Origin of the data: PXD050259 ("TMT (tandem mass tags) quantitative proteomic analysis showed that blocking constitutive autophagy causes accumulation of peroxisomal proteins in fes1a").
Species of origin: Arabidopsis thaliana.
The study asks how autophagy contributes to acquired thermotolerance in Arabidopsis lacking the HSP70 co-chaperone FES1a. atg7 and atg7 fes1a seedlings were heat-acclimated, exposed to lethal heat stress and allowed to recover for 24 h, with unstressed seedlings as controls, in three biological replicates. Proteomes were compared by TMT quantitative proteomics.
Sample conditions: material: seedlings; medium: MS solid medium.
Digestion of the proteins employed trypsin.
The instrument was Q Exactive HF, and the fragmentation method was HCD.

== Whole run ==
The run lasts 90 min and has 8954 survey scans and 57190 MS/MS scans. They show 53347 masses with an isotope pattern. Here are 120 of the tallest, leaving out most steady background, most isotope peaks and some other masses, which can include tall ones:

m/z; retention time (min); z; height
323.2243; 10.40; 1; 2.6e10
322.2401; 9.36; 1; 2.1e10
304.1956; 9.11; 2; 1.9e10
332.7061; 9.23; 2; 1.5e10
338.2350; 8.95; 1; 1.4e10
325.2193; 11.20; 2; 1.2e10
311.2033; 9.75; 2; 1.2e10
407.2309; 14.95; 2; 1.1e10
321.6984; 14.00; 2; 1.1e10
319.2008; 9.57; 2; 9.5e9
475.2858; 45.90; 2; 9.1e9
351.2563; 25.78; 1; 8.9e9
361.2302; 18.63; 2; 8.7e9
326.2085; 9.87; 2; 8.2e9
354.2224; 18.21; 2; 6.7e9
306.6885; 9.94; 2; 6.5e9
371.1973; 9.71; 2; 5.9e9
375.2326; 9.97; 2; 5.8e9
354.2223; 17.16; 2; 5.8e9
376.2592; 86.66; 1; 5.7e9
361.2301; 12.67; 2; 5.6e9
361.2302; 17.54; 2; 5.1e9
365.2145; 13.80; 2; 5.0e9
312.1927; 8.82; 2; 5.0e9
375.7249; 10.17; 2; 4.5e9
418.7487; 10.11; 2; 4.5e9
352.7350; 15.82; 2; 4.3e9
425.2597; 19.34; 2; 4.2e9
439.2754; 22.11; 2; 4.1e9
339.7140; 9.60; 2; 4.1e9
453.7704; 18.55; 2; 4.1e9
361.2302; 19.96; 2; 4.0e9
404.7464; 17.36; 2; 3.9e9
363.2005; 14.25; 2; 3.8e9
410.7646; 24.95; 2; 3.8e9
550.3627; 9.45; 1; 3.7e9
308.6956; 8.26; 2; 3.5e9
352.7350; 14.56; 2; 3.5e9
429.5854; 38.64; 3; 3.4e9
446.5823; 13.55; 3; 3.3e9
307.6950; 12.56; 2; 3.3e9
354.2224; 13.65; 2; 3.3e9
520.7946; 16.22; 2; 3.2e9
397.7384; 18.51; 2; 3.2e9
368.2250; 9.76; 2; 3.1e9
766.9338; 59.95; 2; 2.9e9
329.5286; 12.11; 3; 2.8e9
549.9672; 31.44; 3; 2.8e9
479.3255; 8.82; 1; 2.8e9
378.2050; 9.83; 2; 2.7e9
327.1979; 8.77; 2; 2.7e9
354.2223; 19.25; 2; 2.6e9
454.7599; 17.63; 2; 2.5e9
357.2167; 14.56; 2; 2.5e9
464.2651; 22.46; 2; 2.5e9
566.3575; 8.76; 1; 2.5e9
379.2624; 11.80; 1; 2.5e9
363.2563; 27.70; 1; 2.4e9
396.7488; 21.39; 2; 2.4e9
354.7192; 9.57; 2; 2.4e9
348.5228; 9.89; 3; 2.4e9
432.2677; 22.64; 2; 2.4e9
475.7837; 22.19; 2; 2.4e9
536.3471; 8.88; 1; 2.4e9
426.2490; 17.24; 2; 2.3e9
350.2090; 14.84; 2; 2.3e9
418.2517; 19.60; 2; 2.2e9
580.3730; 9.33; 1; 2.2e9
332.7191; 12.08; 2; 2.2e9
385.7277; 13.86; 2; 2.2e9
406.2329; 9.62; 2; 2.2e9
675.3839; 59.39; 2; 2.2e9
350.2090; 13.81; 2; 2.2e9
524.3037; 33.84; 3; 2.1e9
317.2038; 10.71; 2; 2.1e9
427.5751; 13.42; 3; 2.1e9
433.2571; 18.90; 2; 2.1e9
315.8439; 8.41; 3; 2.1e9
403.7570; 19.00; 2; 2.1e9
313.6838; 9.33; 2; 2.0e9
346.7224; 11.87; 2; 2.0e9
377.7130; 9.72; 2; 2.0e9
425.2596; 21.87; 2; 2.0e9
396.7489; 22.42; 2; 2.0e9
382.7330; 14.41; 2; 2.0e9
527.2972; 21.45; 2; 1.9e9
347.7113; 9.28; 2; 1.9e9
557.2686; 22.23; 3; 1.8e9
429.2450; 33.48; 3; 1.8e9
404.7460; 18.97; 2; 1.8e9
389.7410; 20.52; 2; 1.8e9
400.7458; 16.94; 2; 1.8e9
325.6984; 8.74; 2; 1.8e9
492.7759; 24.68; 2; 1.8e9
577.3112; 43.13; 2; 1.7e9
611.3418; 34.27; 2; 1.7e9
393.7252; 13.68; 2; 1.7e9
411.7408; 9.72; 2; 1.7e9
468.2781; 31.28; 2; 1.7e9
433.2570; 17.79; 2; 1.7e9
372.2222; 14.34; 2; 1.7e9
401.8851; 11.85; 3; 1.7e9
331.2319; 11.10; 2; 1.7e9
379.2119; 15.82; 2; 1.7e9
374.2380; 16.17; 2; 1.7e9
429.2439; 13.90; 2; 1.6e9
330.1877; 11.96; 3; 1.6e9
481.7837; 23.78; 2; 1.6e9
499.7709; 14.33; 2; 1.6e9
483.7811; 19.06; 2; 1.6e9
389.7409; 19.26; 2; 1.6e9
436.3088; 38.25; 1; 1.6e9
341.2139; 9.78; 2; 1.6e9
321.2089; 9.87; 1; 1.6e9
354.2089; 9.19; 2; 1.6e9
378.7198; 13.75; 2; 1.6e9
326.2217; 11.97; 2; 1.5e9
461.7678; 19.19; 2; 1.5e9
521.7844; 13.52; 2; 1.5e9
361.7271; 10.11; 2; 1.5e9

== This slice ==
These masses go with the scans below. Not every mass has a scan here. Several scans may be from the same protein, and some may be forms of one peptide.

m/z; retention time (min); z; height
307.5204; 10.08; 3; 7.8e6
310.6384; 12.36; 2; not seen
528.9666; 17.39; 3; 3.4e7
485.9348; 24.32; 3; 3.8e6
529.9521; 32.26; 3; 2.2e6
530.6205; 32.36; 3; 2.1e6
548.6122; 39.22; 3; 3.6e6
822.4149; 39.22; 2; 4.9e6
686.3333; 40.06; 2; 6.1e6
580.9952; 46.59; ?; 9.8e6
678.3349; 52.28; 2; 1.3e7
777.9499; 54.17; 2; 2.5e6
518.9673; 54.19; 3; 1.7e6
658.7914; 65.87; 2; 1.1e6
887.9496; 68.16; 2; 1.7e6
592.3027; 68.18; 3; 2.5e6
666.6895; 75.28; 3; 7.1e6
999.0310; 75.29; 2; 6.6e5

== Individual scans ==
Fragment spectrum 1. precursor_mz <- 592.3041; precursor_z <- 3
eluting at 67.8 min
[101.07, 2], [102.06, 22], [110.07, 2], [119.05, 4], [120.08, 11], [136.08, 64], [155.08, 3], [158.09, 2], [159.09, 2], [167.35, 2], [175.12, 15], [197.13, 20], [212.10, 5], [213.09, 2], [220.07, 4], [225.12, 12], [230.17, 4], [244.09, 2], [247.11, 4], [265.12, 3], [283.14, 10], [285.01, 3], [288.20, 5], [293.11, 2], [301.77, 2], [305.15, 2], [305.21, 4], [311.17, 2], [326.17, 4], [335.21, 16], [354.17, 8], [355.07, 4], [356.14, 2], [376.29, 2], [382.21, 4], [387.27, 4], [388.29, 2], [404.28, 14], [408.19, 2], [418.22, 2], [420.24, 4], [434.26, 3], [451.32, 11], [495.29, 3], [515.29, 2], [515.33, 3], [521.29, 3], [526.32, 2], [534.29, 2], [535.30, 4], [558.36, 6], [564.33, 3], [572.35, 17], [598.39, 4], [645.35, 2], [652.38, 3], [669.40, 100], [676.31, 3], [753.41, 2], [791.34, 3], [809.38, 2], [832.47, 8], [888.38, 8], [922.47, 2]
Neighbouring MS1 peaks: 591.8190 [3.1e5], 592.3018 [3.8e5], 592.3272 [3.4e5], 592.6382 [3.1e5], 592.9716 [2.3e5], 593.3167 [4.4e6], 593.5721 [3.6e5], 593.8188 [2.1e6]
Peak annotations: 175.12 [y1 +R]; 418.22 [y3 +GW]; 676.31 [y5 +EE]; 791.34 [y6 +D]; 888.38 [y7 +P]; 404.28 [b1 +[TMTpro]-V]; 558.36 [b3 +PG]; 158.09 [y1-NH3]; 376.29 [a1]; 102.06 [Imm-E]; 159.09 [Imm-W]; 305.21 [cleaved tag]
Likeliest peptide: [TMTpro]-VPGLSEPDEEGWR
Estimated probability: 90%
Not ruled out: n/a
Protein: PsbP domain-containing protein 4, chloroplastic (PPD4, O49292)

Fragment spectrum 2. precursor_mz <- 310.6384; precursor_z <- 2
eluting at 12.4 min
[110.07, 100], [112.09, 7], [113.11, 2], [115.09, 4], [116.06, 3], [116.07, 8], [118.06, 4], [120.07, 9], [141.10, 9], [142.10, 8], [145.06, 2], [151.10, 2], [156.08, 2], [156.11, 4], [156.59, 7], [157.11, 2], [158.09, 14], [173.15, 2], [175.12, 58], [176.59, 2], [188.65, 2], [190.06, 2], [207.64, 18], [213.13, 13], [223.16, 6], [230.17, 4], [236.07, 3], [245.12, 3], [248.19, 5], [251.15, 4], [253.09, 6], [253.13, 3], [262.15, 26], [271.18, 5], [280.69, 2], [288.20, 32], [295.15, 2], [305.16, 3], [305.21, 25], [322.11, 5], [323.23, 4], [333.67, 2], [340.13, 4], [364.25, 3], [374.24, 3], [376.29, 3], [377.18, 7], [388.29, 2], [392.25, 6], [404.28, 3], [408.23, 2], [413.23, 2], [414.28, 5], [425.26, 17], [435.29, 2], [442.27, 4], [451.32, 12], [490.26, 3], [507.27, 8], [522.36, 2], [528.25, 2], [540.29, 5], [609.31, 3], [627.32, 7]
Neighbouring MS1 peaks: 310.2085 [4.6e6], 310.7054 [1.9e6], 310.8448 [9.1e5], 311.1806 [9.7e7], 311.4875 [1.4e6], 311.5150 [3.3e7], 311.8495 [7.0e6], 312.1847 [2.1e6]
Peak annotations: no ion series assigned
Likeliest peptide: unknown

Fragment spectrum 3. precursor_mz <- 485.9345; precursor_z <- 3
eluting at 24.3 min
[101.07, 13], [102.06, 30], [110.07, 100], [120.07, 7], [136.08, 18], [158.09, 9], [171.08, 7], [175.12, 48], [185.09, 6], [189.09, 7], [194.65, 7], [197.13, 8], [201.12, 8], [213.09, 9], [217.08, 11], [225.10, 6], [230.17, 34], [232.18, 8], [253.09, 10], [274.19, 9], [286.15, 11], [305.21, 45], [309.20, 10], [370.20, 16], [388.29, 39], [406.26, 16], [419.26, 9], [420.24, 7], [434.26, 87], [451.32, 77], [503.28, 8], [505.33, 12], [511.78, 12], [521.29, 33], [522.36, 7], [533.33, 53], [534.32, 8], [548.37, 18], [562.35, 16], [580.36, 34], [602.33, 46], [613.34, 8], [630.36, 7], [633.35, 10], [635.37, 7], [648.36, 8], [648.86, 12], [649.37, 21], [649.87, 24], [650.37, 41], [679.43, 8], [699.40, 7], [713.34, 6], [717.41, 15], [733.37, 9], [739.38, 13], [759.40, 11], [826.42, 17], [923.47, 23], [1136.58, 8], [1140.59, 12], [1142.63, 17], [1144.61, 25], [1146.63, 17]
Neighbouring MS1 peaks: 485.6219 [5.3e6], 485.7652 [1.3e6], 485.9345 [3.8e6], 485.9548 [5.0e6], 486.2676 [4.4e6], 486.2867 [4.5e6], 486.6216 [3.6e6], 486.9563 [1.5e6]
Peak annotations: 175.12 [y1 +R]; 602.33 [y5]; 739.38 [y6 +H]; 370.20 [y6 2+]; 826.42 [y7 +S]; 923.47 [y8 +P]; 511.78 [y9 2+ +V]; 434.26 [b1 +[TMTpro]-E]; 533.33 [b2 +V]; 717.41 [b4 +PS]; 158.09 [y1-NH3]; 286.15 [y2-NH3]; 699.40 [b4-H2O]; 406.26 [a1]; 505.33 [a2]; 101.07 [Imm-Q]; 102.06 [Imm-E]; 110.07 [Imm-H]; 305.21 [cleaved tag]
Likeliest peptide: [TMTpro]-EVPSHDAIQR
Estimated probability: 99%
Not ruled out: n/a
Protein: Dentin sialophosphoprotein-like protein (At5g52530, Q9FGR1)

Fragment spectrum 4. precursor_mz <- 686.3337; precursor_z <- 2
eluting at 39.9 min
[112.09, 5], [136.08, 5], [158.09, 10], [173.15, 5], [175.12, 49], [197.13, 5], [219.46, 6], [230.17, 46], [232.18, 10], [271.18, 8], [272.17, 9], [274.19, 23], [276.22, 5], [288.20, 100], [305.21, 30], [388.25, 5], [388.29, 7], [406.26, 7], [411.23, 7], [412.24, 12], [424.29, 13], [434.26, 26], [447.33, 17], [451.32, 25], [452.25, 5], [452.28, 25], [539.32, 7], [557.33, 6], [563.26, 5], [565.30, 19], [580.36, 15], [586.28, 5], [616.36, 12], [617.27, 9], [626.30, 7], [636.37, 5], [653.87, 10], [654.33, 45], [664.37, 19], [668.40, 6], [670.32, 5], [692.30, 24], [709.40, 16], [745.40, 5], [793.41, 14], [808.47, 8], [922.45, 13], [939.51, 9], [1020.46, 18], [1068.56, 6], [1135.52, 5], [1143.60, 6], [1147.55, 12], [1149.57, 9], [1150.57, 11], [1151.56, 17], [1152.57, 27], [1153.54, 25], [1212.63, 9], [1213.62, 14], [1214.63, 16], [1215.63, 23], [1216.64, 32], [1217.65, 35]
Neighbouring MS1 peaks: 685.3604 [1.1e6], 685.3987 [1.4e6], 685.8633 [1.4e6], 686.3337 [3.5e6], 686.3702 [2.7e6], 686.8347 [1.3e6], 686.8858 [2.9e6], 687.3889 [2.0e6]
Peak annotations: 175.12 [y1 +R]; 288.20 [y2 +L]; 563.26 [y4 +C[Carbamidomethyl]D]; 692.30 [y5 +E]; 452.25 [b1 +[TMTpro]-M[Oxidation]]; 158.09 [y1-NH3]; 271.18 [y2-NH3]; 616.36 [b3-CH4SO]; 745.40 [b4-CH4SO]; 1020.46 [b6-CH4SO]; 654.33 [p-CH4SO 2+]; 112.09 [Imm-R-NH3]; 305.21 [cleaved tag]
Likeliest peptide: [TMTpro]-M[Oxidation]IDEC[Carbamidomethyl]DLR
Estimated probability: 99%
Not ruled out: n/a
Protein: Protein SGT1 homolog B (SGT1B, Q9SUT5)

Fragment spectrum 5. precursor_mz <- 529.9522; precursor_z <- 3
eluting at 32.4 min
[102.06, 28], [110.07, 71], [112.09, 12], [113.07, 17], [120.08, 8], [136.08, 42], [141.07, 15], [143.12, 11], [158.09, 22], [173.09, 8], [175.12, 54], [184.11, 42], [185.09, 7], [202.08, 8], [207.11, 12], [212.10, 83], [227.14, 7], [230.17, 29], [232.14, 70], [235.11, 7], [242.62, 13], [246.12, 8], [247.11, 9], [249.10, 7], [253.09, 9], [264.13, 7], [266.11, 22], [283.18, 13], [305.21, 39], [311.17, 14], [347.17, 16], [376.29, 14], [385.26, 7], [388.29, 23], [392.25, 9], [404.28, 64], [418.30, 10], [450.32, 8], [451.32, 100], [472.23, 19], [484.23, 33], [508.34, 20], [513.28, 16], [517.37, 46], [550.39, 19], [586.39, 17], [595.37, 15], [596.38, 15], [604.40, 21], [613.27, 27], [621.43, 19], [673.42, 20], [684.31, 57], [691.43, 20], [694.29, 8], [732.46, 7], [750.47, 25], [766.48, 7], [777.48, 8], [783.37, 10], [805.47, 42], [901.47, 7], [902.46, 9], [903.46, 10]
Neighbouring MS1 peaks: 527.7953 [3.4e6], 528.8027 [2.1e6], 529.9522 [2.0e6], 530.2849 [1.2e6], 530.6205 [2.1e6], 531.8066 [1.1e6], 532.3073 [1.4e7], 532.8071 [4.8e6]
Peak annotations: 175.12 [y1 +R]; 232.14 [y2 +G]; 347.17 [y3 +D]; 484.23 [y4 +H]; 242.62 [y4 2+]; 613.27 [y5 +E]; 684.31 [y6 +A]; 783.37 [y7 +V]; 404.28 [b1 +[TMTpro]-V]; 517.37 [b2 +L]; 604.40 [b3 +S]; 691.43 [b4 +S]; 805.47 [b5 +N]; 158.09 [y1-NH3]; 586.39 [b3-H2O]; 673.42 [b4-H2O]; 376.29 [a1]; 777.48 [a5]; 202.08 [int(SN)]; 253.09 [int(HD)]; 102.06 [Imm-E]; 110.07 [Imm-H]; 112.09 [Imm-R-NH3]; 305.21 [cleaved tag]
Likeliest peptide: [TMTpro]-VLSSNVAEHDGR
Estimated probability: 99%
Not ruled out: n/a
Protein: PsbP domain-containing protein 4, chloroplastic (PPD4, O49292)

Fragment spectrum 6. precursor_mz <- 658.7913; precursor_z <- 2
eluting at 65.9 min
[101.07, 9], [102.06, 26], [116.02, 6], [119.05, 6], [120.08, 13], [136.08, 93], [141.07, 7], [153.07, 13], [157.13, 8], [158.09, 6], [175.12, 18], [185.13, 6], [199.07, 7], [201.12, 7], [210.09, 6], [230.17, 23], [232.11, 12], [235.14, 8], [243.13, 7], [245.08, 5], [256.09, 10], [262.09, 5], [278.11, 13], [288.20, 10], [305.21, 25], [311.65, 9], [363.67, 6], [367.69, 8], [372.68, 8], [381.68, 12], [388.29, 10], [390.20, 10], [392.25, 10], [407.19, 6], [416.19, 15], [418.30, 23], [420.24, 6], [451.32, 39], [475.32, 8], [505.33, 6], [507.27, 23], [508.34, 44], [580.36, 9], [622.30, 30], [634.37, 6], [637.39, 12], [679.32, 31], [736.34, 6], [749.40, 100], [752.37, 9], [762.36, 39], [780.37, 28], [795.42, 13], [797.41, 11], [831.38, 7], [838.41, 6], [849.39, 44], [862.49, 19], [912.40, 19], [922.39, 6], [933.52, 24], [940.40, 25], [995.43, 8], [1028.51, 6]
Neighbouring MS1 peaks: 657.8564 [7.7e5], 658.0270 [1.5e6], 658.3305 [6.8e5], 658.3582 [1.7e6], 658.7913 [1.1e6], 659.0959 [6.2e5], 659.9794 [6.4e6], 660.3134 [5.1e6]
Peak annotations: no ion series assigned
Likeliest peptide: not identified

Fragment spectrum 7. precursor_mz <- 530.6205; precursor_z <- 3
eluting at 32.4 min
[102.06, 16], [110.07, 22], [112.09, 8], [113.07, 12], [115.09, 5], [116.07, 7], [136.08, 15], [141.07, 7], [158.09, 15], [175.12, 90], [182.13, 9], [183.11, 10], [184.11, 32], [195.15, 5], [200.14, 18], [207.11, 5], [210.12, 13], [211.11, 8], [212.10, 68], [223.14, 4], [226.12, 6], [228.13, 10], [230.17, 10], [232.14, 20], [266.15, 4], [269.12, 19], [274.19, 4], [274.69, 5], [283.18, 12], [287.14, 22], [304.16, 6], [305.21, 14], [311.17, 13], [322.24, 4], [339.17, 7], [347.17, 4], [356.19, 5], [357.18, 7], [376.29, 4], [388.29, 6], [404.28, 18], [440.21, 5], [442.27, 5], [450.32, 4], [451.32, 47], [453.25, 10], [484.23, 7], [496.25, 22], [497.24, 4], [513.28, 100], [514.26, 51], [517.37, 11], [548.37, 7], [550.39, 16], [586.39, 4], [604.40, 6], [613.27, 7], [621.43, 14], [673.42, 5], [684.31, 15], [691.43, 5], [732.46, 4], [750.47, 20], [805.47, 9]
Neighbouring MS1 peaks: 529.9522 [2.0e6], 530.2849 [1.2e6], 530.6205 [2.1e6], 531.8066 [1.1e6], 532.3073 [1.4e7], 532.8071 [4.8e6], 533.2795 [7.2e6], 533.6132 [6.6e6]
Peak annotations: 175.12 [y1 +R]; 232.14 [y2 +G]; 347.17 [y3 +D]; 484.23 [y4 +H]; 613.27 [y5 +E]; 684.31 [y6 +A]; 404.28 [b1 +[TMTpro]-V]; 517.37 [b2 +L]; 604.40 [b3 +S]; 691.43 [b4 +S]; 805.47 [b5 +N]; 158.09 [y1-NH3]; 586.39 [b3-H2O]; 673.42 [b4-H2O]; 376.29 [a1]; 102.06 [Imm-E]; 110.07 [Imm-H]; 112.09 [Imm-R-NH3]; 305.21 [cleaved tag]
Likeliest peptide: [TMTpro]-VLSSNVAEHDGR selected as M+2
Estimated probability: 99%
Not ruled out: n/a
Protein: PsbP domain-containing protein 4, chloroplastic (PPD4, O49292)

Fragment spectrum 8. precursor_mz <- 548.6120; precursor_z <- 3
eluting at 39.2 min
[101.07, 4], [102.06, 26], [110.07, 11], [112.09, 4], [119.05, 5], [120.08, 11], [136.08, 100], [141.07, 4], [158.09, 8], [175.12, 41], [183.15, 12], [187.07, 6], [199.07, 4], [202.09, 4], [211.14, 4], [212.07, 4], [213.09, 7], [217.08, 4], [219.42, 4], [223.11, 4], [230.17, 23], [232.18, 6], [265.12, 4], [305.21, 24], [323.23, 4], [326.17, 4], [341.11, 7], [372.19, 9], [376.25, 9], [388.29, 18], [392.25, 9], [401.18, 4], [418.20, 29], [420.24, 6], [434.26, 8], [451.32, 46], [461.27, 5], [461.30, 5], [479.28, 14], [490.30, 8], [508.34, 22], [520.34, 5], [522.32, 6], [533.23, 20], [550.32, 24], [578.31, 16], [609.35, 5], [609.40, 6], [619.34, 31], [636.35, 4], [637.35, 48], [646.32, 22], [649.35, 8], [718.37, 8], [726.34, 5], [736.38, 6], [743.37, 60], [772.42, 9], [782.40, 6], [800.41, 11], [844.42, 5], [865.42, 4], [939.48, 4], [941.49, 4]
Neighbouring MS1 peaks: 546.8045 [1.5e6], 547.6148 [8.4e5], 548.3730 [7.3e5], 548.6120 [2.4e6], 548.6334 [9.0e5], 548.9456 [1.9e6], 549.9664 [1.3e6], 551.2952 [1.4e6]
Peak annotations: 175.12 [y1 +R]; 418.20 [y3 +QD]; 533.23 [y4 +D]; 646.32 [y5 +L]; 743.37 [y6 +P]; 372.19 [y6 2+]; 844.42 [y7 +T]; 392.25 [b1 +[TMTpro]-S]; 479.28 [b2 +S]; 550.32 [b3 +A]; 637.35 [b4 +S]; 800.41 [b5 +Y]; 158.09 [y1-NH3]; 401.18 [y3-NH3]; 726.34 [y6-NH3]; 461.27 [b2-H2O]; 619.34 [b4-H2O]; 782.40 [b5-H2O]; 522.32 [a3]; 609.35 [a4]; 772.42 [a5]; 183.15 [int(PL-CO)]; 211.14 [int(PL)]; 265.12 [int(YT)]; 326.17 [int(PLD)]; 101.07 [Imm-Q]; 112.09 [Imm-R-NH3]; 136.08 [Imm-Y]; 305.21 [cleaved tag]
Likeliest peptide: [TMTpro]-SSASYTPLDQDR
Estimated probability: 99%
Not ruled out: n/a
Protein: F18B13.11 protein (F19K16.1, Q9S7T4)

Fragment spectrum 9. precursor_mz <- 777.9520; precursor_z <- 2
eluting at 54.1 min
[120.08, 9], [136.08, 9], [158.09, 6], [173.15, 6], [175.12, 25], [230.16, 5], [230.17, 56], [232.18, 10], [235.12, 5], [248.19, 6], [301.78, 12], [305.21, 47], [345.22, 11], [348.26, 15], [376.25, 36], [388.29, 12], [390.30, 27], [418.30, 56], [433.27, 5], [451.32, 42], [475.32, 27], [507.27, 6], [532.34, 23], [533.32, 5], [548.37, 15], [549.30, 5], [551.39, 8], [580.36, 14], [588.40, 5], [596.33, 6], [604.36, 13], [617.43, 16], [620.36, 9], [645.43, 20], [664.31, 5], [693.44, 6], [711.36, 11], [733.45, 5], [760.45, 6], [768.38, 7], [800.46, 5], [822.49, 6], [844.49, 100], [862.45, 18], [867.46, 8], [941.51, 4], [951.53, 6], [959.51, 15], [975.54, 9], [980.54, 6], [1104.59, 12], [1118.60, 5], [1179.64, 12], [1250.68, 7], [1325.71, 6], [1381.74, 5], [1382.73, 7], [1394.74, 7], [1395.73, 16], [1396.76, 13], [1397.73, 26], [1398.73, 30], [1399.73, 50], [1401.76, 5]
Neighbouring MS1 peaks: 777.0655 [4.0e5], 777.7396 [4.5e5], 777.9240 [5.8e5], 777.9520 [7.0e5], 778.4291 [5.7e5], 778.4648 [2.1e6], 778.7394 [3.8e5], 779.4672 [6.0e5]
Peak annotations: 451.32 [y1 +K[TMTpro]]; 580.36 [y2 +E]; 693.44 [y3 +L]; 822.49 [y4 +E]; 951.53 [y5 +E]; 1179.64 [y7 +VE]; 376.25 [b1 +[TMTpro]-A]; 475.32 [b2 +V]; 604.36 [b3 +E]; 862.45 [b5 +EE]; 975.54 [b6 +L]; 1104.59 [b7 +E]; 348.26 [a1]; 305.21 [cleaved tag]
Likeliest peptide: [TMTpro]-AVEEELEK[TMTpro]
Estimated probability: 90%
Not ruled out: n/a
Protein: Hypersensitive-induced response protein 1 (HIR1, Q9FM19)

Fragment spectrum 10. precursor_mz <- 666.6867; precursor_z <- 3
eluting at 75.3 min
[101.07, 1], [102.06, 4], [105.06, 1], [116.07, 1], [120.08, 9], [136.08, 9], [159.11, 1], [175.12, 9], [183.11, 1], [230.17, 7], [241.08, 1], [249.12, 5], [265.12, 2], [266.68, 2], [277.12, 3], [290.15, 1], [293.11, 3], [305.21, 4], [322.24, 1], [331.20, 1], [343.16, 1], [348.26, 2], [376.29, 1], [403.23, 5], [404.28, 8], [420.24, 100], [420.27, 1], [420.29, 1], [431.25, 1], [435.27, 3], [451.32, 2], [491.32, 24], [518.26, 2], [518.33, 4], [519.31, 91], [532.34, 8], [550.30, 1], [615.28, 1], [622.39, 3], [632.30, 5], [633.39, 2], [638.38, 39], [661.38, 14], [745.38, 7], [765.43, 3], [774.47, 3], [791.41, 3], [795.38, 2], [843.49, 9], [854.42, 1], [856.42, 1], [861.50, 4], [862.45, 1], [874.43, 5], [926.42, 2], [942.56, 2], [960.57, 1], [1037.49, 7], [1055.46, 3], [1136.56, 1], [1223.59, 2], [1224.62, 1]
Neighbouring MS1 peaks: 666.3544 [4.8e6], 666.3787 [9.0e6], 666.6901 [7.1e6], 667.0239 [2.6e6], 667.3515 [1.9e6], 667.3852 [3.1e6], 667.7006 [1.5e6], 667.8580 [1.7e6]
Peak annotations: 175.12 [y1 +R]; 290.15 [y2 +D]; 403.23 [y3 +L]; 518.26 [y4 +D]; 632.30 [y5 +N]; 745.38 [y6 +I]; 874.43 [y7 +E]; 1037.49 [y8 +Y]; 1136.56 [y9 +V]; 1223.59 [y10 +S]; 404.28 [b1 +[TMTpro]-V]; 532.34 [b2 +Q]; 661.38 [b3 +E]; 774.47 [b4 +L]; 861.50 [b5 +S]; 960.57 [b6 +V]; 615.28 [y5-NH3]; 856.42 [y7-H2O]; 843.49 [b5-H2O]; 942.56 [b6-H2O]; 376.29 [a1]; 633.39 [a3]; 343.16 [int(IND)]; 101.07 [Imm-Q]; 102.06 [Imm-E]; 136.08 [Imm-Y]; 305.21 [cleaved tag]
Likeliest peptide: [TMTpro]-VQELSVYEINDLDR selected as M+1
Estimated probability: 99%
Not ruled out: n/a
Protein: Allene oxide cyclase 1, chloroplastic (AOC1, Q9LS03)

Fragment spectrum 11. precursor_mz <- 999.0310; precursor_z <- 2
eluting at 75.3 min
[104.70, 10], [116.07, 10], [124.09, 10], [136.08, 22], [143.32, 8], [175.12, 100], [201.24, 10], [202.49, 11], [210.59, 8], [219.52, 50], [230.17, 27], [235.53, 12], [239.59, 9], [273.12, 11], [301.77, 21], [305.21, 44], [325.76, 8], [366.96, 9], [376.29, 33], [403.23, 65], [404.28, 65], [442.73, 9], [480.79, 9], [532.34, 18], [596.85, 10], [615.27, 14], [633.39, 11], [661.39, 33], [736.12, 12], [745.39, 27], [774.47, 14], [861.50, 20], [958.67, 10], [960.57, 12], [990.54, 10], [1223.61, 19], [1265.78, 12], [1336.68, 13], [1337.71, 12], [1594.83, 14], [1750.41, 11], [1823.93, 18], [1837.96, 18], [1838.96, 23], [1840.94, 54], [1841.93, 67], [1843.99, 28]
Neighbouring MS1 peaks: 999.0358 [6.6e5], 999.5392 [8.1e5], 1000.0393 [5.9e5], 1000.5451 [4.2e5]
Peak annotations: 175.12 [y1 +R]; 403.23 [y3 +LD]; 745.39 [y6 +IND]; 1223.61 [y10]; 1336.68 [y11 +L]; 404.28 [b1 +[TMTpro]-V]; 532.34 [b2 +Q]; 661.39 [b3 +E]; 774.47 [b4 +L]; 861.50 [b5 +S]; 960.57 [b6 +V]; 1594.83 [b11]; 273.12 [y2-NH3]; 615.27 [y5-NH3]; 376.29 [a1]; 633.39 [a3]; 136.08 [Imm-Y]; 305.21 [cleaved tag]
Likeliest peptide: [TMTpro]-VQELSVYEINDLDR
Estimated probability: 99%
Not ruled out: n/a
Protein: Allene oxide cyclase 1, chloroplastic (AOC1, Q9LS03)

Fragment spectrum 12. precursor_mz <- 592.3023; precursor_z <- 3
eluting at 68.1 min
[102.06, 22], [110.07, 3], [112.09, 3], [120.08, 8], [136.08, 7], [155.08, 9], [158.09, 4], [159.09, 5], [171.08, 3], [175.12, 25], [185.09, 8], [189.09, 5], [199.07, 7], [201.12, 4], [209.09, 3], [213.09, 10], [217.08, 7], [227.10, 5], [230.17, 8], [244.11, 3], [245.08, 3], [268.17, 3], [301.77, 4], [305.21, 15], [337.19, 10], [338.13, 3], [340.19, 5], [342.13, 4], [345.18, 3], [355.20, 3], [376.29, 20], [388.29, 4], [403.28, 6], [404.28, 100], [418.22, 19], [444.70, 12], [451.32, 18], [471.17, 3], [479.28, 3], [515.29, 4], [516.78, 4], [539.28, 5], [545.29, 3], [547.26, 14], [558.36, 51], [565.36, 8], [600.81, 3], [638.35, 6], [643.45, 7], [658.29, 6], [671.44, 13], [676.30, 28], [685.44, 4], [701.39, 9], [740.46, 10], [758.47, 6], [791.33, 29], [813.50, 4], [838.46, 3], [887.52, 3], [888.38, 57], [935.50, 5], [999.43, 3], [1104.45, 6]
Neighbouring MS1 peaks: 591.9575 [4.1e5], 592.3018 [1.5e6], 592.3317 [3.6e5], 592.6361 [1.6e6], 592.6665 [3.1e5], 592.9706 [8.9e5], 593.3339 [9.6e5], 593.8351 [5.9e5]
The same precursor as scan 1 and at about the same time. The peaks in common include scan 1's b1, b3, y1, y3, y5, y6 and y7.
Peak annotations: 175.12 [y1 +R]; 418.22 [y3 +GW]; 547.26 [y4 +E]; 676.30 [y5 +E]; 791.33 [y6 +D]; 888.38 [y7 +P]; 444.70 [y7 2+]; 1104.45 [y9 +SE]; 404.28 [b1 +[TMTpro]-V]; 558.36 [b3 +PG]; 671.44 [b4 +L]; 758.47 [b5 +S]; 158.09 [y1-NH3]; 658.29 [y5-H2O]; 740.46 [b5-H2O]; 376.29 [a1]; 643.45 [a4]; 155.08 [int(PG)]; 185.09 [int(PD-CO)]; 189.09 [int(SE-CO)]; 199.07 [int(SE-H2O)]; 201.12 [int(LS)]; 209.09 [int(EP-H2O)]; 213.09 [int(PD)]; 217.08 [int(SE)]; 227.10 [int(EP)]; 244.11 [int(GW)]; 245.08 [int(DE)]; 268.17 [int(PGL)]; 342.13 [int(EPD)]; 355.20 [int(PGLS)]; 471.17 [int(EPDE)]; 102.06 [Imm-E]; 112.09 [Imm-R-NH3]; 159.09 [Imm-W]; 305.21 [cleaved tag]
Likeliest peptide: [TMTpro]-VPGLSEPDEEGWR
Estimated probability: 99%
Not ruled out: n/a
Protein: PsbP domain-containing protein 4, chloroplastic (PPD4, O49292)

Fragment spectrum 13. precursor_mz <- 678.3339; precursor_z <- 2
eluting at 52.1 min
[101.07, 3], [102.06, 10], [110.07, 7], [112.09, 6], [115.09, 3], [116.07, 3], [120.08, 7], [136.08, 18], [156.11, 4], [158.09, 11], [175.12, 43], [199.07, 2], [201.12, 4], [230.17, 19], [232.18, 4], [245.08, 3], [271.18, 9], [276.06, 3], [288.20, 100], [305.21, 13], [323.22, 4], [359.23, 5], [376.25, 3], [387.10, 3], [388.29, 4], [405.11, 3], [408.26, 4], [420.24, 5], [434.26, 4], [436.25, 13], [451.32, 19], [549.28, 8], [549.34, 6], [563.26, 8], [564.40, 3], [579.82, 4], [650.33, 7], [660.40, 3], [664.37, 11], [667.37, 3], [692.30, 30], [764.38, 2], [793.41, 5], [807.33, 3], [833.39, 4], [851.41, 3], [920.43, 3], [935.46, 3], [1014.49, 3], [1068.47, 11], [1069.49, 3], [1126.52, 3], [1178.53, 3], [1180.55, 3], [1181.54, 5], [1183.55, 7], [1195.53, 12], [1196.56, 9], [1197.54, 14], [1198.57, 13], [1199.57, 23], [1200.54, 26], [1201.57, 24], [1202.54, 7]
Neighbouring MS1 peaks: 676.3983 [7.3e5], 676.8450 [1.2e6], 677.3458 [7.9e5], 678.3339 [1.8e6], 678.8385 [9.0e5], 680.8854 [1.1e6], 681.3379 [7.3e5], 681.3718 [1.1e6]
Relative to scan 4, the neutral mass is about 16.00 Da lighter. Recurring here: scan 4's y1, y2, y4 and y5. Moved by the same mass: scan 4's b1 to 436.25.
Peak annotations: 175.12 [y1 +R]; 288.20 [y2 +L]; 563.26 [y4 +C[Carbamidomethyl]D]; 692.30 [y5 +E]; 807.33 [y6 +D]; 436.25 [b1 +[TMTpro]-M]; 549.34 [b2 +I]; 664.37 [b3 +D]; 793.41 [b4 +E]; 1068.47 [b6 +C[Carbamidomethyl]D]; 1181.54 [b7 +L]; 158.09 [y1-NH3]; 271.18 [y2-NH3]; 408.26 [a1]; 245.08 [int(DE)]; 276.06 [int(C[Carbamidomethyl]D)]; 387.10 [int(DEC[Carbamidomethyl]-H2O)]; 405.11 [int(DEC[Carbamidomethyl])]; 102.06 [Imm-E]; 112.09 [Imm-R-NH3]; 305.21 [cleaved tag]
Likeliest peptide: [TMTpro]-MIDEC[Carbamidomethyl]DLR
Estimated probability: 99%
Not ruled out: n/a
Protein: Protein SGT1 homolog B (SGT1B, Q9SUT5)

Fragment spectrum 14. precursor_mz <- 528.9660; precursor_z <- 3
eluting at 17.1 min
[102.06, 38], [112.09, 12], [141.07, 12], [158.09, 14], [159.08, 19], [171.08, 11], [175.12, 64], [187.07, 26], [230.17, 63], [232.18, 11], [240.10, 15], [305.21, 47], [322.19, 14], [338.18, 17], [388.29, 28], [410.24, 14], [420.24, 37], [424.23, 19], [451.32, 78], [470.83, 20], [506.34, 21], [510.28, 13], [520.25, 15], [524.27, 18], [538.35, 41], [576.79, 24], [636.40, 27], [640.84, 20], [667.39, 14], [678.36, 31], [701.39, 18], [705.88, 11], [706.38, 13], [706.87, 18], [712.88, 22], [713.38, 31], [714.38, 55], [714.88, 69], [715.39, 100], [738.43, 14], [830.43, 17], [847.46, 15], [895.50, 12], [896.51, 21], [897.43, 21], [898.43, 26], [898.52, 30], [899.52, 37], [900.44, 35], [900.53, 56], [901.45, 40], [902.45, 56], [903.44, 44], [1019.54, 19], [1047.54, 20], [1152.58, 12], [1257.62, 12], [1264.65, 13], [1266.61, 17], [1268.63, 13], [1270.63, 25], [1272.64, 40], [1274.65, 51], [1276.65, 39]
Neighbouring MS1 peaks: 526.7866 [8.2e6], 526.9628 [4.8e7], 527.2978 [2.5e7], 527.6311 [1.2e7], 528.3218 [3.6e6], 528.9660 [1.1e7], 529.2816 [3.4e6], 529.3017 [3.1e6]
Peak annotations: 451.32 [y1 +K[TMTpro]]; 538.35 [y2 +S]; 667.39 [y3 +E]; 738.43 [y4 +A]; 847.46 [b5]; 424.23 [b5 2+]; 1047.54 [b7 +AE]; 524.27 [b7 2+]; 701.39 [b4-NH3]; 830.43 [b5-NH3]; 1019.54 [a7]; 102.06 [Imm-E]; 112.09 [Imm-R-NH3]; 305.21 [cleaved tag]
Likeliest peptide: [TMTpro]-RAEGEAESK[TMTpro]
Estimated probability: 90%
Not ruled out: n/a
Protein: Hypersensitive-induced response protein 1 (HIR1, Q9FM19) (or a close relative)

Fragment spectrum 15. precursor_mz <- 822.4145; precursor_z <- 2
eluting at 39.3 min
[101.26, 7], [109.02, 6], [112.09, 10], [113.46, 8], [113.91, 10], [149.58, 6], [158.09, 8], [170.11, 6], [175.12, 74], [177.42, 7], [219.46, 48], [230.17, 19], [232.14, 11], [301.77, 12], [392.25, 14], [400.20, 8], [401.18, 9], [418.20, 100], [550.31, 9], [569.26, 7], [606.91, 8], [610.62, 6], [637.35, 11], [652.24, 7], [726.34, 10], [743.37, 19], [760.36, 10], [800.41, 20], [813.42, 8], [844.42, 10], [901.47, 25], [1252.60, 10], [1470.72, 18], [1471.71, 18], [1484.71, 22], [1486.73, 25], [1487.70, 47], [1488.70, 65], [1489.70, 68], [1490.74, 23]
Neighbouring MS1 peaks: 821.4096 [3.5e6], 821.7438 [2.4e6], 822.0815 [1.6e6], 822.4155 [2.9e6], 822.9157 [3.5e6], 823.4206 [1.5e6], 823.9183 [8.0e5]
The same neutral mass as scan 8, at another charge and at about the same time. Recurring here: scan 8's b1, b3, b4, b5, y1, y3, y6 and y7.
Peak annotations: 175.12 [y1 +R]; 418.20 [y3 +QD]; 743.37 [y6 +PLD]; 844.42 [y7 +T]; 392.25 [b1 +[TMTpro]-S]; 550.31 [b3 +SA]; 637.35 [b4 +S]; 800.41 [b5 +Y]; 901.47 [b6 +T]; 158.09 [y1-NH3]; 400.20 [y3-H2O]; 401.18 [y3-NH3]; 726.34 [y6-NH3]; 569.26 [int(PLDQD)]; 112.09 [Imm-R-NH3]
Likeliest peptide: [TMTpro]-SSASYTPLDQDR
Estimated probability: 99%
Not ruled out: n/a
Protein: F18B13.11 protein (F19K16.1, Q9S7T4)

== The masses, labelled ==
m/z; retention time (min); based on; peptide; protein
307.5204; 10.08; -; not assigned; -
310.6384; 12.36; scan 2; not assigned; -
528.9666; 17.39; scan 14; [TMTpro]-RAEGEAESK[TMTpro]; HIR1 (or a close relative)
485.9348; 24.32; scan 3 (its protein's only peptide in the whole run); [TMTpro]-EVPSHDAIQR; Dentin sialophosphoprotein-like protein (Q9FGR1) (rests on one peptide)
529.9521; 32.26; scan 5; [TMTpro]-VLSSNVAEHDGR; PPD4
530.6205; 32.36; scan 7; [TMTpro]-VLSSNVAEHDGR selected as M+2; PPD4
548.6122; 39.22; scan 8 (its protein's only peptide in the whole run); [TMTpro]-SSASYTPLDQDR; F19K16.1 (rests on one peptide)
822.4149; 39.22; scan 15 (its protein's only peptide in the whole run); [TMTpro]-SSASYTPLDQDR; F19K16.1 (rests on one peptide)
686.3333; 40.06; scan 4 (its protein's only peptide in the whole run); [TMTpro]-M[Oxidation]IDEC[Carbamidomethyl]DLR; SGT1B (rests on one peptide)
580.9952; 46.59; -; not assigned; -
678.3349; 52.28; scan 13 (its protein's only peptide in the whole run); [TMTpro]-MIDEC[Carbamidomethyl]DLR; SGT1B (rests on one peptide)
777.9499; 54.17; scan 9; [TMTpro]-AVEEELEK[TMTpro]; HIR1
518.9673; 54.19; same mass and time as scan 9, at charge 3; [TMTpro]-AVEEELEK[TMTpro]; HIR1
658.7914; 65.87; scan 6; not assigned; -
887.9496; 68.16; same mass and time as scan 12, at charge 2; [TMTpro]-VPGLSEPDEEGWR; PPD4
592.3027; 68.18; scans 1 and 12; [TMTpro]-VPGLSEPDEEGWR; PPD4
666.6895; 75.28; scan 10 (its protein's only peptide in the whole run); [TMTpro]-VQELSVYEINDLDR selected as M+1; AOC1 (rests on one peptide)
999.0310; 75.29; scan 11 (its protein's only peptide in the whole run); [TMTpro]-VQELSVYEINDLDR; AOC1 (rests on one peptide)

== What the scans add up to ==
- Scans 1, 5, 7 and 12: 2 peptides of PsbP domain-containing protein 4, chloroplastic (PPD4, O49292). These scans cover residues 82-94 and 197-208 of its 260 residues.
- Scans 9 and 14: 2 peptides of Hypersensitive-induced response protein 1 (HIR1, Q9FM19). These scans cover residues 127-134 and 188-196 of its 286 residues. 1 of the peptides could also come from a close relative.